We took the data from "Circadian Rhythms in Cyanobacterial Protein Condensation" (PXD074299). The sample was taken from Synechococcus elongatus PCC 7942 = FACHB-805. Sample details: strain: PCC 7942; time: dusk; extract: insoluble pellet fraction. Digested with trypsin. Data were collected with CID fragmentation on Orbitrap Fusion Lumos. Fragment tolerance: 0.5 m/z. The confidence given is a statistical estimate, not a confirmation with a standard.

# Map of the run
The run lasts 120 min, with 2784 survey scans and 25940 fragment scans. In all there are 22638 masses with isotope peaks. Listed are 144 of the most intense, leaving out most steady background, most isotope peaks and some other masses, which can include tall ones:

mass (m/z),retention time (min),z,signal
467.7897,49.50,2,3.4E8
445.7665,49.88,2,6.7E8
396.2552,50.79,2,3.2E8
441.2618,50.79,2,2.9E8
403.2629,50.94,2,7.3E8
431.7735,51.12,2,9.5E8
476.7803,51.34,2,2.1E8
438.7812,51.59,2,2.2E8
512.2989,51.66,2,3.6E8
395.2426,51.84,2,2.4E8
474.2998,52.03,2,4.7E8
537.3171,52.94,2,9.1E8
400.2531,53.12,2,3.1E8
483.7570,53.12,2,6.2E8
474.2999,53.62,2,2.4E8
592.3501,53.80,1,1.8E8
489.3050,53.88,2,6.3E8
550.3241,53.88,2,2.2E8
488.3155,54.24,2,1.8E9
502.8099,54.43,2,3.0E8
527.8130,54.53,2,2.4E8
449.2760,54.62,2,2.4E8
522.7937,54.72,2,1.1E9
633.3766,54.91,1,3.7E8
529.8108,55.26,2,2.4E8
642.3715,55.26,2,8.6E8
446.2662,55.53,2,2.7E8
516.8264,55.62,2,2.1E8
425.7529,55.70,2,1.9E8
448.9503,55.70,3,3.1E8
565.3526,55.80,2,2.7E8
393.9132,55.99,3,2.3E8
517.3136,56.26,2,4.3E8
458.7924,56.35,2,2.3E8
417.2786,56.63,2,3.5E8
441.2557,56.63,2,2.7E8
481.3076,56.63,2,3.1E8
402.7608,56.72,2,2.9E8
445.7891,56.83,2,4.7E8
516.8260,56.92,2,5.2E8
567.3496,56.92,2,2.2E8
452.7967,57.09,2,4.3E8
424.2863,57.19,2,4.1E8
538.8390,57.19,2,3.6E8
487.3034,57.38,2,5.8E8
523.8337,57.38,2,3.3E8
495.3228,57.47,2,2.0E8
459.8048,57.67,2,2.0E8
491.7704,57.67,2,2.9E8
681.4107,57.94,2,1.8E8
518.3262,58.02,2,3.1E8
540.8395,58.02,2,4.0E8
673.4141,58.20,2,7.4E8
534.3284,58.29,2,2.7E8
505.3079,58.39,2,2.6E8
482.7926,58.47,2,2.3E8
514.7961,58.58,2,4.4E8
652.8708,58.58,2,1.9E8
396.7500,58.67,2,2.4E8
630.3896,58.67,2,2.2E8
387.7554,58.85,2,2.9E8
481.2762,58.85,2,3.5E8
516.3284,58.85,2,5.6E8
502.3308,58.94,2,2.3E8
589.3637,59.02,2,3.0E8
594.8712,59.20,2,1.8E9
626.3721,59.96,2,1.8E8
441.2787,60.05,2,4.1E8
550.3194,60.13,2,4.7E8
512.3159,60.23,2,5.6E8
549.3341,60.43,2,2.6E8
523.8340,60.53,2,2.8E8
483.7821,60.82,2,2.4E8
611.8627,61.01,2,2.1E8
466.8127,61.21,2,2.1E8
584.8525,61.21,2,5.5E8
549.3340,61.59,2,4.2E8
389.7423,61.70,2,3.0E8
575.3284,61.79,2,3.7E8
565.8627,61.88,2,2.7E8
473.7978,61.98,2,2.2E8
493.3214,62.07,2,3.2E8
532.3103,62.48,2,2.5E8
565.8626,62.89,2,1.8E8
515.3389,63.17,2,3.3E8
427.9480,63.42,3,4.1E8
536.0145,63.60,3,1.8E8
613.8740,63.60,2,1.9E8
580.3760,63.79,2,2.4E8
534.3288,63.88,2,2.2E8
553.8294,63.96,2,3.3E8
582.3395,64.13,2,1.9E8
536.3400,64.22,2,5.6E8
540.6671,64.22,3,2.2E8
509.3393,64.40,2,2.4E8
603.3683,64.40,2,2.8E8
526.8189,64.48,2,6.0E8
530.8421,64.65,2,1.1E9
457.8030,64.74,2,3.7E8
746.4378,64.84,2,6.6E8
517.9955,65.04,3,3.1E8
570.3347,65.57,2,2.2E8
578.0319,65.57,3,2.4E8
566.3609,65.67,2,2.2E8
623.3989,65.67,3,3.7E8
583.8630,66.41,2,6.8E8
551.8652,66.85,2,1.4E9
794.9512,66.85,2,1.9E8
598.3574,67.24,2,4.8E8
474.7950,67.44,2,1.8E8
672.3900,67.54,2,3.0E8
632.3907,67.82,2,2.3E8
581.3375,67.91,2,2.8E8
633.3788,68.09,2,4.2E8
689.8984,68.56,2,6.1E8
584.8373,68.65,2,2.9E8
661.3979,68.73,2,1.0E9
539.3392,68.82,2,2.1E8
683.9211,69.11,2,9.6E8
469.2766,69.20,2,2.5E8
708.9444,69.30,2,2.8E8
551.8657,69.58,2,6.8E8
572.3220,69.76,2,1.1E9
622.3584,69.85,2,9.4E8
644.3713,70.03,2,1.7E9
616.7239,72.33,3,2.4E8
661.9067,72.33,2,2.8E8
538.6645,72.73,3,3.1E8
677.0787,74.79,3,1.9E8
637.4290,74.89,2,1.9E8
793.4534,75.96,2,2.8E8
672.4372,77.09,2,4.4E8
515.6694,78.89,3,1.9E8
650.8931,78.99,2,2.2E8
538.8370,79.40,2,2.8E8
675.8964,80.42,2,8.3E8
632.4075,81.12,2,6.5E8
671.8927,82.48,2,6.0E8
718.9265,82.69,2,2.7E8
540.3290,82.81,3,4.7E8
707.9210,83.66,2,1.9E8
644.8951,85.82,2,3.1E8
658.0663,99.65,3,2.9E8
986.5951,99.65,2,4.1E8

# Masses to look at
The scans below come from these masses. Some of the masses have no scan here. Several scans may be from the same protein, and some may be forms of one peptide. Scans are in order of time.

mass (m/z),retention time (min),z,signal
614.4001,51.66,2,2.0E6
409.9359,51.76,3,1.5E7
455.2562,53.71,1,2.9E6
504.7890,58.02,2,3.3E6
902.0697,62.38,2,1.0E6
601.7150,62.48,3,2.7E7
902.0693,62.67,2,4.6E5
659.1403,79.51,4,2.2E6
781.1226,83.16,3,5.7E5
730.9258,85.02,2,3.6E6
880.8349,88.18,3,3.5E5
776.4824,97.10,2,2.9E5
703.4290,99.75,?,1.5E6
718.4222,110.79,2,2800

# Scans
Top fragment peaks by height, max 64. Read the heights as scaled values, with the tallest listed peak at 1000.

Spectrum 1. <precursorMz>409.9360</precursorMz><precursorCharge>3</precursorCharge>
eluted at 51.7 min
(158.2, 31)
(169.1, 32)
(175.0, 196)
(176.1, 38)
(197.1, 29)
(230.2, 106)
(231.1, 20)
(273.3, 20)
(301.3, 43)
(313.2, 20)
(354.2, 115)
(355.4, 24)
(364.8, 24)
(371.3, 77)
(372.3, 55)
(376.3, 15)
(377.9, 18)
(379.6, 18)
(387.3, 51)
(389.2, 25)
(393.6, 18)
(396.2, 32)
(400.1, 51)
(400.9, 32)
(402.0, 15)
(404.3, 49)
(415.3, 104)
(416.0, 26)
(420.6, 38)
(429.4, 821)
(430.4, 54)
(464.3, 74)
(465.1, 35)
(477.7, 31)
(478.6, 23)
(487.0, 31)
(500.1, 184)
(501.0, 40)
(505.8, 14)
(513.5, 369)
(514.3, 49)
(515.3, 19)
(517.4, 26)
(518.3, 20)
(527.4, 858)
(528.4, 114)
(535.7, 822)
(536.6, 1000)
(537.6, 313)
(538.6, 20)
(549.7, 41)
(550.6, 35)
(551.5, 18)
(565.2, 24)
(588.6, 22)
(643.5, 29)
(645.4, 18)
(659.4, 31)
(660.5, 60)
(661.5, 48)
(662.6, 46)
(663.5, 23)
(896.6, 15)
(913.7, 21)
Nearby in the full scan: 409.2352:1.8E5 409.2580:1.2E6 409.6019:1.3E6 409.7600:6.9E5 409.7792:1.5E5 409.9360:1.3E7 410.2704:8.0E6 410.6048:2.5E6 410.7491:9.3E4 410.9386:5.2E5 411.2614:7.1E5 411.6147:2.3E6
Call: (tmt)-AAQK(tmt)PVR
Match probability: 99%
Competing matches: -
Source protein: Large ribosomal subunit protein uL24 (rplX, Q31L18)
Assigned peaks:
ion	m/z
y1	175.0
y3	371.3
y4++	364.8
y6++	464.3
b1	301.3
b3	500.1
b6++	527.4
y1-NH3	158.2
b2-H2O or y3-NH3	354.2
b3 13C	501.0

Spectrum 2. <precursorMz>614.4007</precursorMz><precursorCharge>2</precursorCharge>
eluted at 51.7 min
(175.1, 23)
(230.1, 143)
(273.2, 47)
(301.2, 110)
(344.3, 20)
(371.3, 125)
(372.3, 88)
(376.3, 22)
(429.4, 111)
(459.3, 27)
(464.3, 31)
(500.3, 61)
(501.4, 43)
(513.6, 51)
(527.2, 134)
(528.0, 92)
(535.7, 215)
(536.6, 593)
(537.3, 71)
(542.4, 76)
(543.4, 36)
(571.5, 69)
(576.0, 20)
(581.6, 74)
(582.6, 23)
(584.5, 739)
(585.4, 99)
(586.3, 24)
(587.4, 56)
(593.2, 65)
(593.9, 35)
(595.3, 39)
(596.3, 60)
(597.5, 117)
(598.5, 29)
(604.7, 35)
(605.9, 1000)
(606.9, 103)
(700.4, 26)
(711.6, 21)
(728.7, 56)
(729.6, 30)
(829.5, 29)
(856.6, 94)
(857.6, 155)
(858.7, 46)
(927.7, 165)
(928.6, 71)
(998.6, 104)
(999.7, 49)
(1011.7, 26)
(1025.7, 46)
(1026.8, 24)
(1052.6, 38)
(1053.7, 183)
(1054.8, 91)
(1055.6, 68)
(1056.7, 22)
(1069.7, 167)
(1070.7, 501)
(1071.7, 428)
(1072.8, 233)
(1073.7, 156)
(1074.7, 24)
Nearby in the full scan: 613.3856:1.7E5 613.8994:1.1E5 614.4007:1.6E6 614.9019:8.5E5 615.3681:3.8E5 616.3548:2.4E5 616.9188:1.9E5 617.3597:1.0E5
The same neutral mass as scan 1, at another charge and at about the same time. Shared peaks include that scan's b1, b3, y1, y3 and y6++.
Call: (tmt)-AAQK(tmt)PVR
Match probability: 95%
Competing matches: -
Source protein: Large ribosomal subunit protein uL24 (rplX, Q31L18)
Assigned peaks:
ion	m/z
y1	175.1
y3	371.3
y4	728.7
y5	856.6
y6	927.7
y6++	464.3
b1	301.2
b2	372.3
b3	500.3
b4	857.6
b6	1053.7
y4-NH3	711.6
a1	273.2
a2	344.3
a6	1025.7
y4 13C	729.6
b4 13C	858.7
y6 13C	928.6
b6 13C	1054.8

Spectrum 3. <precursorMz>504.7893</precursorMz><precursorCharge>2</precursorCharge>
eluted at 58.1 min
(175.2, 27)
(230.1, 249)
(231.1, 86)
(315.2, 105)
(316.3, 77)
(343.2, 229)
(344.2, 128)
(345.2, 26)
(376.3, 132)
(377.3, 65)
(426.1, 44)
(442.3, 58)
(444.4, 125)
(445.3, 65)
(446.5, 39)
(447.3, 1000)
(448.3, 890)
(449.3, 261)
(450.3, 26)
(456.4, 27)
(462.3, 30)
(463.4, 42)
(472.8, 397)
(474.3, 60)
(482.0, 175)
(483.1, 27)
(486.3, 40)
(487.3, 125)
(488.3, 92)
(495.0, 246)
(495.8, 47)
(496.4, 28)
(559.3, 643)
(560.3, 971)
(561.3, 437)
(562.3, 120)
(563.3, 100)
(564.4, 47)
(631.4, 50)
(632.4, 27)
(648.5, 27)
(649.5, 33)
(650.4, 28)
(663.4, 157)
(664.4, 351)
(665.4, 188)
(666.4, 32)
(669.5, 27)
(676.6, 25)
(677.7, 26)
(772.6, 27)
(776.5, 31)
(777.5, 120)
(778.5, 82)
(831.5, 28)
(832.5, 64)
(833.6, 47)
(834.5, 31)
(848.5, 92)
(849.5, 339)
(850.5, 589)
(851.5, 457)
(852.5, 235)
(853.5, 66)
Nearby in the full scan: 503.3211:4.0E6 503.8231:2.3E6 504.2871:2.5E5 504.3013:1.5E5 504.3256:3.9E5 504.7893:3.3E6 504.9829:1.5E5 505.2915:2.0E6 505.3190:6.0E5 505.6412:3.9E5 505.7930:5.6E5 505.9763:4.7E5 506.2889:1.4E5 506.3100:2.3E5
Call: (tmt)-M(ox)ASLVSR
Match probability: 65%
Competing matches: -
Source protein: UDP-3-O-acyl-N-acetylglucosamine deacetylase (lpxC, Q31PR0), if the peptide is right
Assigned peaks:
ion	m/z
y1	175.2
y4	474.3
y5	561.3
b4	648.5
y3-H2O	343.2
y4-H2O	456.4
y5 13C	562.3

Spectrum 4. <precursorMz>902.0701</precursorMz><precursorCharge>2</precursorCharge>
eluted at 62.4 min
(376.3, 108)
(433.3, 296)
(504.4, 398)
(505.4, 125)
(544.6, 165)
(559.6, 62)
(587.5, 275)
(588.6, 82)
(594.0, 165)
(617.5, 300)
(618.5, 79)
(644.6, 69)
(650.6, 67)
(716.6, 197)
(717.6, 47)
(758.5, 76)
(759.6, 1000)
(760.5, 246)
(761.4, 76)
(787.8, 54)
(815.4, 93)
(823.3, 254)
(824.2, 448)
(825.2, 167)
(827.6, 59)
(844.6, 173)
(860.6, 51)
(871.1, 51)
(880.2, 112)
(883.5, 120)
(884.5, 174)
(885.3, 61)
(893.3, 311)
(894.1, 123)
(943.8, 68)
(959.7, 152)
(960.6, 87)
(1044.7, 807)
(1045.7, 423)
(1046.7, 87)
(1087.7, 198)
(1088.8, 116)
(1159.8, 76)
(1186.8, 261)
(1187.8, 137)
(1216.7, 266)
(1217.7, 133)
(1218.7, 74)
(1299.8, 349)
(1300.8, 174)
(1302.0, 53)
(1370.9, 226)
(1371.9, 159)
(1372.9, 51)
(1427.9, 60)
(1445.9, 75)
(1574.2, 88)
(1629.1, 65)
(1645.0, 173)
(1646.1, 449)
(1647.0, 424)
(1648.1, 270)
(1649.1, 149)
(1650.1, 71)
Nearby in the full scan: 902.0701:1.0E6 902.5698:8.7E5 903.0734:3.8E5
Call: (tmt)-K(tmt)GDTVQVIAGK(tmt)
Match probability: 99%
Competing matches: -
Source protein: Large ribosomal subunit protein uL24 (rplX, Q31L18)
Assigned peaks:
ion	m/z
y1	376.3
y2	433.3
y3	504.4
y4	617.5
y5	716.6
y6	844.6
y7	943.8
y8	1044.7
y9	1159.8
y10	1216.7
b1	587.5
b2	644.6
b3	759.6
b4	860.6
b5	959.7
b6	1087.7
b6++	544.6
b7	1186.8
b7++	594.0
b8	1299.8
b8++	650.6
b9	1370.9
b10	1427.9
y6-NH3	827.6
a1	559.6
prec-H2O++	893.3
y3 13C	505.4
b1 13C	588.6
y4 13C	618.5
y5 13C	717.6
b3 13C	760.5
b5 13C	960.6
y8 13C	1045.7
b6 13C	1088.8
b7 13C	1187.8
y10 13C	1217.7
b8 13C	1300.8
b9 13C	1371.9

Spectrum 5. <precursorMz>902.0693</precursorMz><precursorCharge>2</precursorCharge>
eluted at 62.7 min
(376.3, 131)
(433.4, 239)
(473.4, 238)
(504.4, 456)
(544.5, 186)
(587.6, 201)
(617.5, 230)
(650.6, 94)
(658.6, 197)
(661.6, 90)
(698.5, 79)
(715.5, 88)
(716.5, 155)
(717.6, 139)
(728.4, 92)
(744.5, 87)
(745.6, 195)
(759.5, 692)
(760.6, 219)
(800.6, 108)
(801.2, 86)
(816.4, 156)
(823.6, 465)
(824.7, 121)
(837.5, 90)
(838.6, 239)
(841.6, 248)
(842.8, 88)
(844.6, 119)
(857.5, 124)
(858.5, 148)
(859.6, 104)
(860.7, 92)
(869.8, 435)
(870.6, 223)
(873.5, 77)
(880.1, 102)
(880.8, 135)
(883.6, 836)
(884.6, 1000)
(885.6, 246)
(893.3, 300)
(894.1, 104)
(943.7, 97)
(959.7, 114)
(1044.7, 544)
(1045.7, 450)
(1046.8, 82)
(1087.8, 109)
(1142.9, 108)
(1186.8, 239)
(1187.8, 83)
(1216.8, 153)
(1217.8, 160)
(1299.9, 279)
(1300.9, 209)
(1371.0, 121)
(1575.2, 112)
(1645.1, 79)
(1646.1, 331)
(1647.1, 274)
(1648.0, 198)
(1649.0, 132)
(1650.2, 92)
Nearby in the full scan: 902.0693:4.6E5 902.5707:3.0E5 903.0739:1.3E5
Same precursor as scan 4 and at about the same time. Shared peaks include that scan's y2, y3, y4, y5, y6, y7, y8 and y10.
Call: (tmt)-K(tmt)GDTVQVIAGK(tmt)
Match probability: 99%
Competing matches: -
Source protein: Large ribosomal subunit protein uL24 (rplX, Q31L18)
Assigned peaks:
ion	m/z
y1	376.3
y2	433.4
y3	504.4
y4	617.5
y5	716.5
y6	844.6
y7	943.7
y8	1044.7
y10	1216.8
b1	587.6
b3	759.5
b5	959.7
b6	1087.8
b6++	544.5
b7	1186.8
b8	1299.9
b8++	650.6
b9	1371.0
y5-H2O	698.5
prec-H2O++	893.3
b3 13C	760.6
y8 13C	1045.7
b7 13C	1187.8
b8 13C	1300.9

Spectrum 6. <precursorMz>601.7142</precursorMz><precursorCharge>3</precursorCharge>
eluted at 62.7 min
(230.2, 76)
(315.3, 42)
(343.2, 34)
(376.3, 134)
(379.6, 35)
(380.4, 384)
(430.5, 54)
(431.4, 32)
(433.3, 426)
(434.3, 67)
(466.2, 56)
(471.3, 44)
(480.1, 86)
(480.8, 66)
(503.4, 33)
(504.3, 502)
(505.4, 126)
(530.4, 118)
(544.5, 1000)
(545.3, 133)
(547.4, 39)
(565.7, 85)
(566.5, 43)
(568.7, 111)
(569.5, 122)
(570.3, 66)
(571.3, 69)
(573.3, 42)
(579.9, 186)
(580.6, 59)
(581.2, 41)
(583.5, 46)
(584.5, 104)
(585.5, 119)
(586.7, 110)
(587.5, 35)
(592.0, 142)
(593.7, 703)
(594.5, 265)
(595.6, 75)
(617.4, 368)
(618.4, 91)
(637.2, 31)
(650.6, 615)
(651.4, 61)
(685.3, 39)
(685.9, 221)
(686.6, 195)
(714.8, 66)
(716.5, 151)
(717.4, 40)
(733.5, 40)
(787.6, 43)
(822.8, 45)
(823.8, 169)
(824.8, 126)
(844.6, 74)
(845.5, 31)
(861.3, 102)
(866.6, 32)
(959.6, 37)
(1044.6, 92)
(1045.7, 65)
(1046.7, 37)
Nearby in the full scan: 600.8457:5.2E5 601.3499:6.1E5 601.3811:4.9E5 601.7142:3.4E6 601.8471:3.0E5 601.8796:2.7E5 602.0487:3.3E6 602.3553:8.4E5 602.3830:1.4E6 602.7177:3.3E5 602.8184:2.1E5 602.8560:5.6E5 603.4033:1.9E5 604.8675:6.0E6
The same neutral mass as scan 5, in a different charge state and at about the same time. The peaks in common include scan 5's b8++, y1, y2, y3, y4, y5, y6 and y8.
Call: (tmt)-K(tmt)GDTVQVIAGK(tmt)
Match probability: 99%
Competing matches: -
Source protein: Large ribosomal subunit protein uL24 (rplX, Q31L18)
Assigned peaks:
ion	m/z
y1	376.3
y2	433.3
y3	504.3
y4	617.4
y5	716.5
y6	844.6
y8	1044.6
y9++	580.6
b3++	380.4
b5	959.6
b6++	544.5
b7++	593.7
b8++	650.6
b9++	685.9
y2 13C	434.3
y3 13C	505.4
y4 13C	618.4
y5 13C	717.4
y6 13C	845.5
y8 13C	1045.7

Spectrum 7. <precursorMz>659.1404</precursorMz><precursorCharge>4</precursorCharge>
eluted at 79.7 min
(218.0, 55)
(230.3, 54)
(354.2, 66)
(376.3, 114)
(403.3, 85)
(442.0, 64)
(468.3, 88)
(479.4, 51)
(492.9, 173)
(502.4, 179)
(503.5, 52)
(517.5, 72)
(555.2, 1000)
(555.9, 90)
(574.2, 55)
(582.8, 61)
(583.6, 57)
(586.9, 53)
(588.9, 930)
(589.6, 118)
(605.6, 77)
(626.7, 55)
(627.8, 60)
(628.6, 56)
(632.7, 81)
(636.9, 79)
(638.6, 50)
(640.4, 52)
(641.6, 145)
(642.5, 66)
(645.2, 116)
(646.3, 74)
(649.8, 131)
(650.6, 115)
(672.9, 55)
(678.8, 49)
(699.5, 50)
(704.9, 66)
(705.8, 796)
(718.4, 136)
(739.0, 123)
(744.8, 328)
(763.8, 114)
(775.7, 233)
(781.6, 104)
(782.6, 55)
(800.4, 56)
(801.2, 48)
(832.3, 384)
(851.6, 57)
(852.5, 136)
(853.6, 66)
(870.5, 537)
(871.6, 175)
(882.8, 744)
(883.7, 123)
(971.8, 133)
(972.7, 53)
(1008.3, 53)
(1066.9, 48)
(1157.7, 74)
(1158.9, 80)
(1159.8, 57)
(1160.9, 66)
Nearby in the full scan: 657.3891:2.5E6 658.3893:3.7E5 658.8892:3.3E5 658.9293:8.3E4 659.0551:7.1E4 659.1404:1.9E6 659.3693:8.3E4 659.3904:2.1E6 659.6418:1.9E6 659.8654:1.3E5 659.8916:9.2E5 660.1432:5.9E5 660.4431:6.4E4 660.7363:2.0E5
Call: (tmt)-GSVPGK(tmt)PGALLNITPATVVGQQA
Match probability: 90%
Competing matches: -
Source protein: Large ribosomal subunit protein uL3 (rplC, Q31L07)
Assigned peaks:
ion	m/z
y4	403.3
y5	502.4
y9	870.5
y10	971.8
b6++	492.9
b9++	605.6
b11++	718.4
b12++	775.7
b13++	832.3
b14++	882.8
y9-H2O	852.5
y5 13C	503.5
y9 13C	871.6
y10 13C	972.7

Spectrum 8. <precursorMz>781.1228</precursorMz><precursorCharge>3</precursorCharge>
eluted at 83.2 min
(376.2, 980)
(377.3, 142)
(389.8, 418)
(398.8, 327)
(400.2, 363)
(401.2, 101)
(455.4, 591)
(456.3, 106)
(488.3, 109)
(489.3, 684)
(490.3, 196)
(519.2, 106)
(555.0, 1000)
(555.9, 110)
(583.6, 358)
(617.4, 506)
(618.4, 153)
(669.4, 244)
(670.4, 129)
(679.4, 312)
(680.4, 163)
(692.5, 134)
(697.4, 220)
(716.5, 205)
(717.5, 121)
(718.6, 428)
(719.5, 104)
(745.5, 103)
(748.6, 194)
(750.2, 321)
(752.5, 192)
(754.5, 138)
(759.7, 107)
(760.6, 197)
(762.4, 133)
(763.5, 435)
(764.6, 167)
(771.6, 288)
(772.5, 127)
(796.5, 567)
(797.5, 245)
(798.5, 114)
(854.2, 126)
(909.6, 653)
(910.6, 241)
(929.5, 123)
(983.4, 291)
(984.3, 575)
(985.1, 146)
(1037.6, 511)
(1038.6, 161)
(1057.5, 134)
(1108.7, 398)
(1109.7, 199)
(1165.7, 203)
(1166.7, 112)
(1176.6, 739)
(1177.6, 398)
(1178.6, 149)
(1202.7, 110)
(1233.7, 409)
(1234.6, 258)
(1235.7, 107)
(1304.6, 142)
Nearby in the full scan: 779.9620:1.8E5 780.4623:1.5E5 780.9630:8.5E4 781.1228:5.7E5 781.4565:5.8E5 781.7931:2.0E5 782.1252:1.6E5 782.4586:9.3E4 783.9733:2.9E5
Call: (tmt)-AVPVTVIQAGPC(triox)PITQIK(tmt)
Match probability: 85%
Competing matches: -
Source protein: Large ribosomal subunit protein uL3 (rplC, Q31L07)
Assigned peaks:
ion	m/z
y1	376.2
y2	489.3
y3	617.4
y4	718.6
y8	1176.6
y9	1233.7
y10	1304.6
b2	400.2
b5	697.4
b6	796.5
b7	909.6
b8	1037.6
b9	1108.7
b9++	555.0
b10	1165.7
b10++	583.6
b17++	983.4
b5-H2O	679.4
b15-H2O++	854.2
a5	669.4
y1 13C	377.3
b2 13C	401.2
y2 13C	490.3
y3 13C	618.4
b5-H2O 13C	680.4
y4 13C	719.5
b6 13C	797.5
b8 13C	1038.6
b9 13C	1109.7
b10 13C	1166.7
y8 13C	1177.6
y9 13C	1234.6

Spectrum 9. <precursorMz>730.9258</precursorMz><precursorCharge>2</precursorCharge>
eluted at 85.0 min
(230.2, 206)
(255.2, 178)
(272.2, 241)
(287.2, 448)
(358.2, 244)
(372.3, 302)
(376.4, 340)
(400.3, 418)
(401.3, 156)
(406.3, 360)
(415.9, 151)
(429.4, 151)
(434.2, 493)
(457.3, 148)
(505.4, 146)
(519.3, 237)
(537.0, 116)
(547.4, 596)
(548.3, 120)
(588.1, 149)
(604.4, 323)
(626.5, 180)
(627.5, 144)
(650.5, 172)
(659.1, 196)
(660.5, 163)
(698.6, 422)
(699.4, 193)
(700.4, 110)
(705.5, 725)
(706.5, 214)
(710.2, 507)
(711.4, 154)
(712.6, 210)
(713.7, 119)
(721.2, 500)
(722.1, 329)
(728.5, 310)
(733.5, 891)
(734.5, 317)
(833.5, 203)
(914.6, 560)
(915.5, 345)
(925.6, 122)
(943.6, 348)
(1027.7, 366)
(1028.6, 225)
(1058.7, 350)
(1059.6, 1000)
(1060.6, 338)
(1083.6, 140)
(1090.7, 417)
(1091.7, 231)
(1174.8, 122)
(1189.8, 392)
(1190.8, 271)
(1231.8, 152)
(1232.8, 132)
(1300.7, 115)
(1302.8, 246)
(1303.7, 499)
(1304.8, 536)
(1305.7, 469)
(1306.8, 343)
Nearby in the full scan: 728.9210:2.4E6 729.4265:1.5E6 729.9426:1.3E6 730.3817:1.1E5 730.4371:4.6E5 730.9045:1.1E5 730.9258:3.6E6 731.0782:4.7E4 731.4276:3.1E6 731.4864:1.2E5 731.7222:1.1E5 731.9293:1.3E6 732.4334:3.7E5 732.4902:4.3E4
Call: (tmt)-GFIGEPLFVPR
Match probability: 99%
Competing matches: -
Source protein: Beta-carotene 15,15'-dioxygenase (Synpcc7942_0196, Q31RU1)
Assigned peaks:
ion	m/z
y2	272.2
y6	728.5
y7++	429.4
y8	914.6
y9	1027.7
y10	1174.8
y10++	588.1
b1	287.2
b2	434.2
b3	547.4
b4	604.4
b5	733.5
b7	943.6
b8	1090.7
b9	1189.8
y2-NH3	255.2
y9-H2O++	505.4
b7-H2O	925.6
a2	406.3
a3	519.3
b3 13C	548.3
b5 13C	734.5
y8 13C	915.5
y9 13C	1028.6
b8 13C	1091.7
b9 13C	1190.8

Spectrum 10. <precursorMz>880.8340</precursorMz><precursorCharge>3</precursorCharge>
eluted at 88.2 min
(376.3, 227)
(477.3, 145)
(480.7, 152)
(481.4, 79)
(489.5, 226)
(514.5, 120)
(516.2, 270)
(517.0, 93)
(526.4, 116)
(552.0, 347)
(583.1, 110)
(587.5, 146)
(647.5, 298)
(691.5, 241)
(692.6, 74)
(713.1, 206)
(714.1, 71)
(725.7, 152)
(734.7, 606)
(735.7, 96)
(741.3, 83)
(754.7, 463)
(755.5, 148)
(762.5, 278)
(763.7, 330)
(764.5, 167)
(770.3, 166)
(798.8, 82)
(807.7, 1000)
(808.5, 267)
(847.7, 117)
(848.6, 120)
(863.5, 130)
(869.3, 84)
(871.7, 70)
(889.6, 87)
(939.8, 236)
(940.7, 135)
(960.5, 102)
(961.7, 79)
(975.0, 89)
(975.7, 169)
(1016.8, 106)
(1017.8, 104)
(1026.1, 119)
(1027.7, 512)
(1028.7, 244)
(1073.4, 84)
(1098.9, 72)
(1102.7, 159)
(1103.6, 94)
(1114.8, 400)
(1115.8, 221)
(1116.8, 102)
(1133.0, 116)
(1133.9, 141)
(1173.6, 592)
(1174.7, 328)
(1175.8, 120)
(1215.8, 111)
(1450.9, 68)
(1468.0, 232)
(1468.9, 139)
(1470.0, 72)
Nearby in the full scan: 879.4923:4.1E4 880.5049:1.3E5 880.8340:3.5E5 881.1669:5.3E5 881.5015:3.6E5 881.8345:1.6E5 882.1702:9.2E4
Call: (tmt)-YYYIGAAAAPTGNAPLQSLLK(tmt)
Match probability: 90%
Competing matches: -
Source protein: Beta-carotene 15,15'-dioxygenase (Synpcc7942_0196, Q31RU1)
Assigned peaks:
ion	m/z
y1	376.3
y2	489.5
y7	1027.7
y7++	514.5
y8	1098.9
y12	1468.0
y12++	734.7
y13++	770.3
b5	889.6
b6	960.5
b8	1102.7
b8++	552.0
b9	1173.6
b14++	807.7
y12-NH3	1450.9
b5-H2O	871.7
a3	691.5
y7 13C	1028.7
b8 13C	1103.6
b9 13C	1174.7
y12 13C	1468.9

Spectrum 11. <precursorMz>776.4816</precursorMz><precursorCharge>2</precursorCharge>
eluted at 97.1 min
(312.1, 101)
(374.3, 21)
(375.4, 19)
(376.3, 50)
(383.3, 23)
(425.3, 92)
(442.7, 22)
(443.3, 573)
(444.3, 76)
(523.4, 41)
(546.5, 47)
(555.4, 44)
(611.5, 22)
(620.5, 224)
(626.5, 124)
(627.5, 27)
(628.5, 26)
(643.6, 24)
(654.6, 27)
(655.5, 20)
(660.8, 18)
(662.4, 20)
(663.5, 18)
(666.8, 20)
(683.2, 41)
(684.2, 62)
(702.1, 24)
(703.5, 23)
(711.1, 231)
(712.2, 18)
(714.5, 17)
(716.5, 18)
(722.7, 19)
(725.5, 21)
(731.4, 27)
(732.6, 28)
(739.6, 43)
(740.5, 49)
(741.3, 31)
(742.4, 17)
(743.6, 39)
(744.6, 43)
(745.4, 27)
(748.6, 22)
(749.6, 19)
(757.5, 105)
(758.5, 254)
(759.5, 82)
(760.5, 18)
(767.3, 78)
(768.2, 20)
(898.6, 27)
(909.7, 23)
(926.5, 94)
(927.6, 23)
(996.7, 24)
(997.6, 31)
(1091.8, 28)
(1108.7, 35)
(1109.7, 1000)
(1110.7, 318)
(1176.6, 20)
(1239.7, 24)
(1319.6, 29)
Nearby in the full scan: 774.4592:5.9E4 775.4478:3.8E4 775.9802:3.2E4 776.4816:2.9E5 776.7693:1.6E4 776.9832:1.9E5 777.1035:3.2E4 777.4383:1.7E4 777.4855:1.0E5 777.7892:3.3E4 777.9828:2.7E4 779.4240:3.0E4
Call: (tmt)-VLLAPGESIPLTL
Match probability: 99%
Competing matches: -
Source protein: SLH domain-containing protein (sek0027, Q8GMR4)
Assigned peaks:
ion	m/z
y4	443.3
y6	643.6
y9	926.5
y10	997.6
y11	1110.7
b3	555.4
b4	626.5
b7	909.7
b8	996.7
b9	1109.7
y4-H2O	425.3
b9-H2O	1091.8
y4 13C	444.3
b4 13C	627.5
y9 13C	927.6

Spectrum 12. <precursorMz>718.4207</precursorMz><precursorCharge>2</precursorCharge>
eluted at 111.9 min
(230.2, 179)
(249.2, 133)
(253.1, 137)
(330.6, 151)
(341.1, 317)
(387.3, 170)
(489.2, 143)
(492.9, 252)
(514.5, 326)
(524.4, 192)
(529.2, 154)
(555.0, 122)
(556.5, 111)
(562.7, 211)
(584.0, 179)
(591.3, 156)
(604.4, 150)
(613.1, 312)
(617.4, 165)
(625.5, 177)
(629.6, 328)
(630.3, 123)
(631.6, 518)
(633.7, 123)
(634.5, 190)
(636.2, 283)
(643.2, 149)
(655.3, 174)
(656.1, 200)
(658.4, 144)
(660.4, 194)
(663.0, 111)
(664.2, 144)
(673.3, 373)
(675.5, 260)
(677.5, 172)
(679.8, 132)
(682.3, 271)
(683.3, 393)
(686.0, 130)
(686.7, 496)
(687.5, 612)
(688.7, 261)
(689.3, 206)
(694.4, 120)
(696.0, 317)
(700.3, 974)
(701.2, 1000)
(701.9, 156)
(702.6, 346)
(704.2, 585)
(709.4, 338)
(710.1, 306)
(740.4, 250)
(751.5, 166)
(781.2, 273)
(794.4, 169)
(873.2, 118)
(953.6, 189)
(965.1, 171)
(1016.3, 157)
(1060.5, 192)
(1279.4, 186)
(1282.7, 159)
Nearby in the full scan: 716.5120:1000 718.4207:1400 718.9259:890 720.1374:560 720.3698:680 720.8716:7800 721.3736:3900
Call: unassigned

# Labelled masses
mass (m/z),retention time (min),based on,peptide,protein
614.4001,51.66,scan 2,(tmt)-AAQK(tmt)PVR,rplX
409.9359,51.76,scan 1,(tmt)-AAQK(tmt)PVR,rplX
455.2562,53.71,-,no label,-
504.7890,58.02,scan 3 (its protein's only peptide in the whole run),(tmt)-M(ox)ASLVSR (uncertain),"lpxC, if the peptide is right (rests on one peptide)"
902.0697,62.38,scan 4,(tmt)-K(tmt)GDTVQVIAGK(tmt),rplX
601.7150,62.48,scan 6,(tmt)-K(tmt)GDTVQVIAGK(tmt),rplX
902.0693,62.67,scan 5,(tmt)-K(tmt)GDTVQVIAGK(tmt),rplX
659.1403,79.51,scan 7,(tmt)-GSVPGK(tmt)PGALLNITPATVVGQQA,rplC
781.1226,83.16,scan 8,(tmt)-AVPVTVIQAGPC(triox)PITQIK(tmt),rplC
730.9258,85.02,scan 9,(tmt)-GFIGEPLFVPR,"Beta-carotene 15,15'-dioxygenase (Q31RU1)"
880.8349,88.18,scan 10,(tmt)-YYYIGAAAAPTGNAPLQSLLK(tmt),"Beta-carotene 15,15'-dioxygenase (Q31RU1)"
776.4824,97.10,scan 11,(tmt)-VLLAPGESIPLTL,SLH domain-containing protein (Q8GMR4)
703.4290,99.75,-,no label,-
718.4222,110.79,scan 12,no label,-

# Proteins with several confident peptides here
- Scans 1, 2, 4, 5 and 6: 2 peptides of Large ribosomal subunit protein uL24 (rplX, Q31L18). These scans cover residues 2-8 and 15-25 of its 113 residues.
- Scans 7 and 8: 2 peptides of Large ribosomal subunit protein uL3 (rplC, Q31L07). These scans cover residues 22-39 and 191-213 of its 213 residues.
- Scans 9 and 10: 2 peptides of Beta-carotene 15,15'-dioxygenase (Synpcc7942_0196, Q31RU1). These scans cover residues 384-404 and 421-431 of its 493 residues.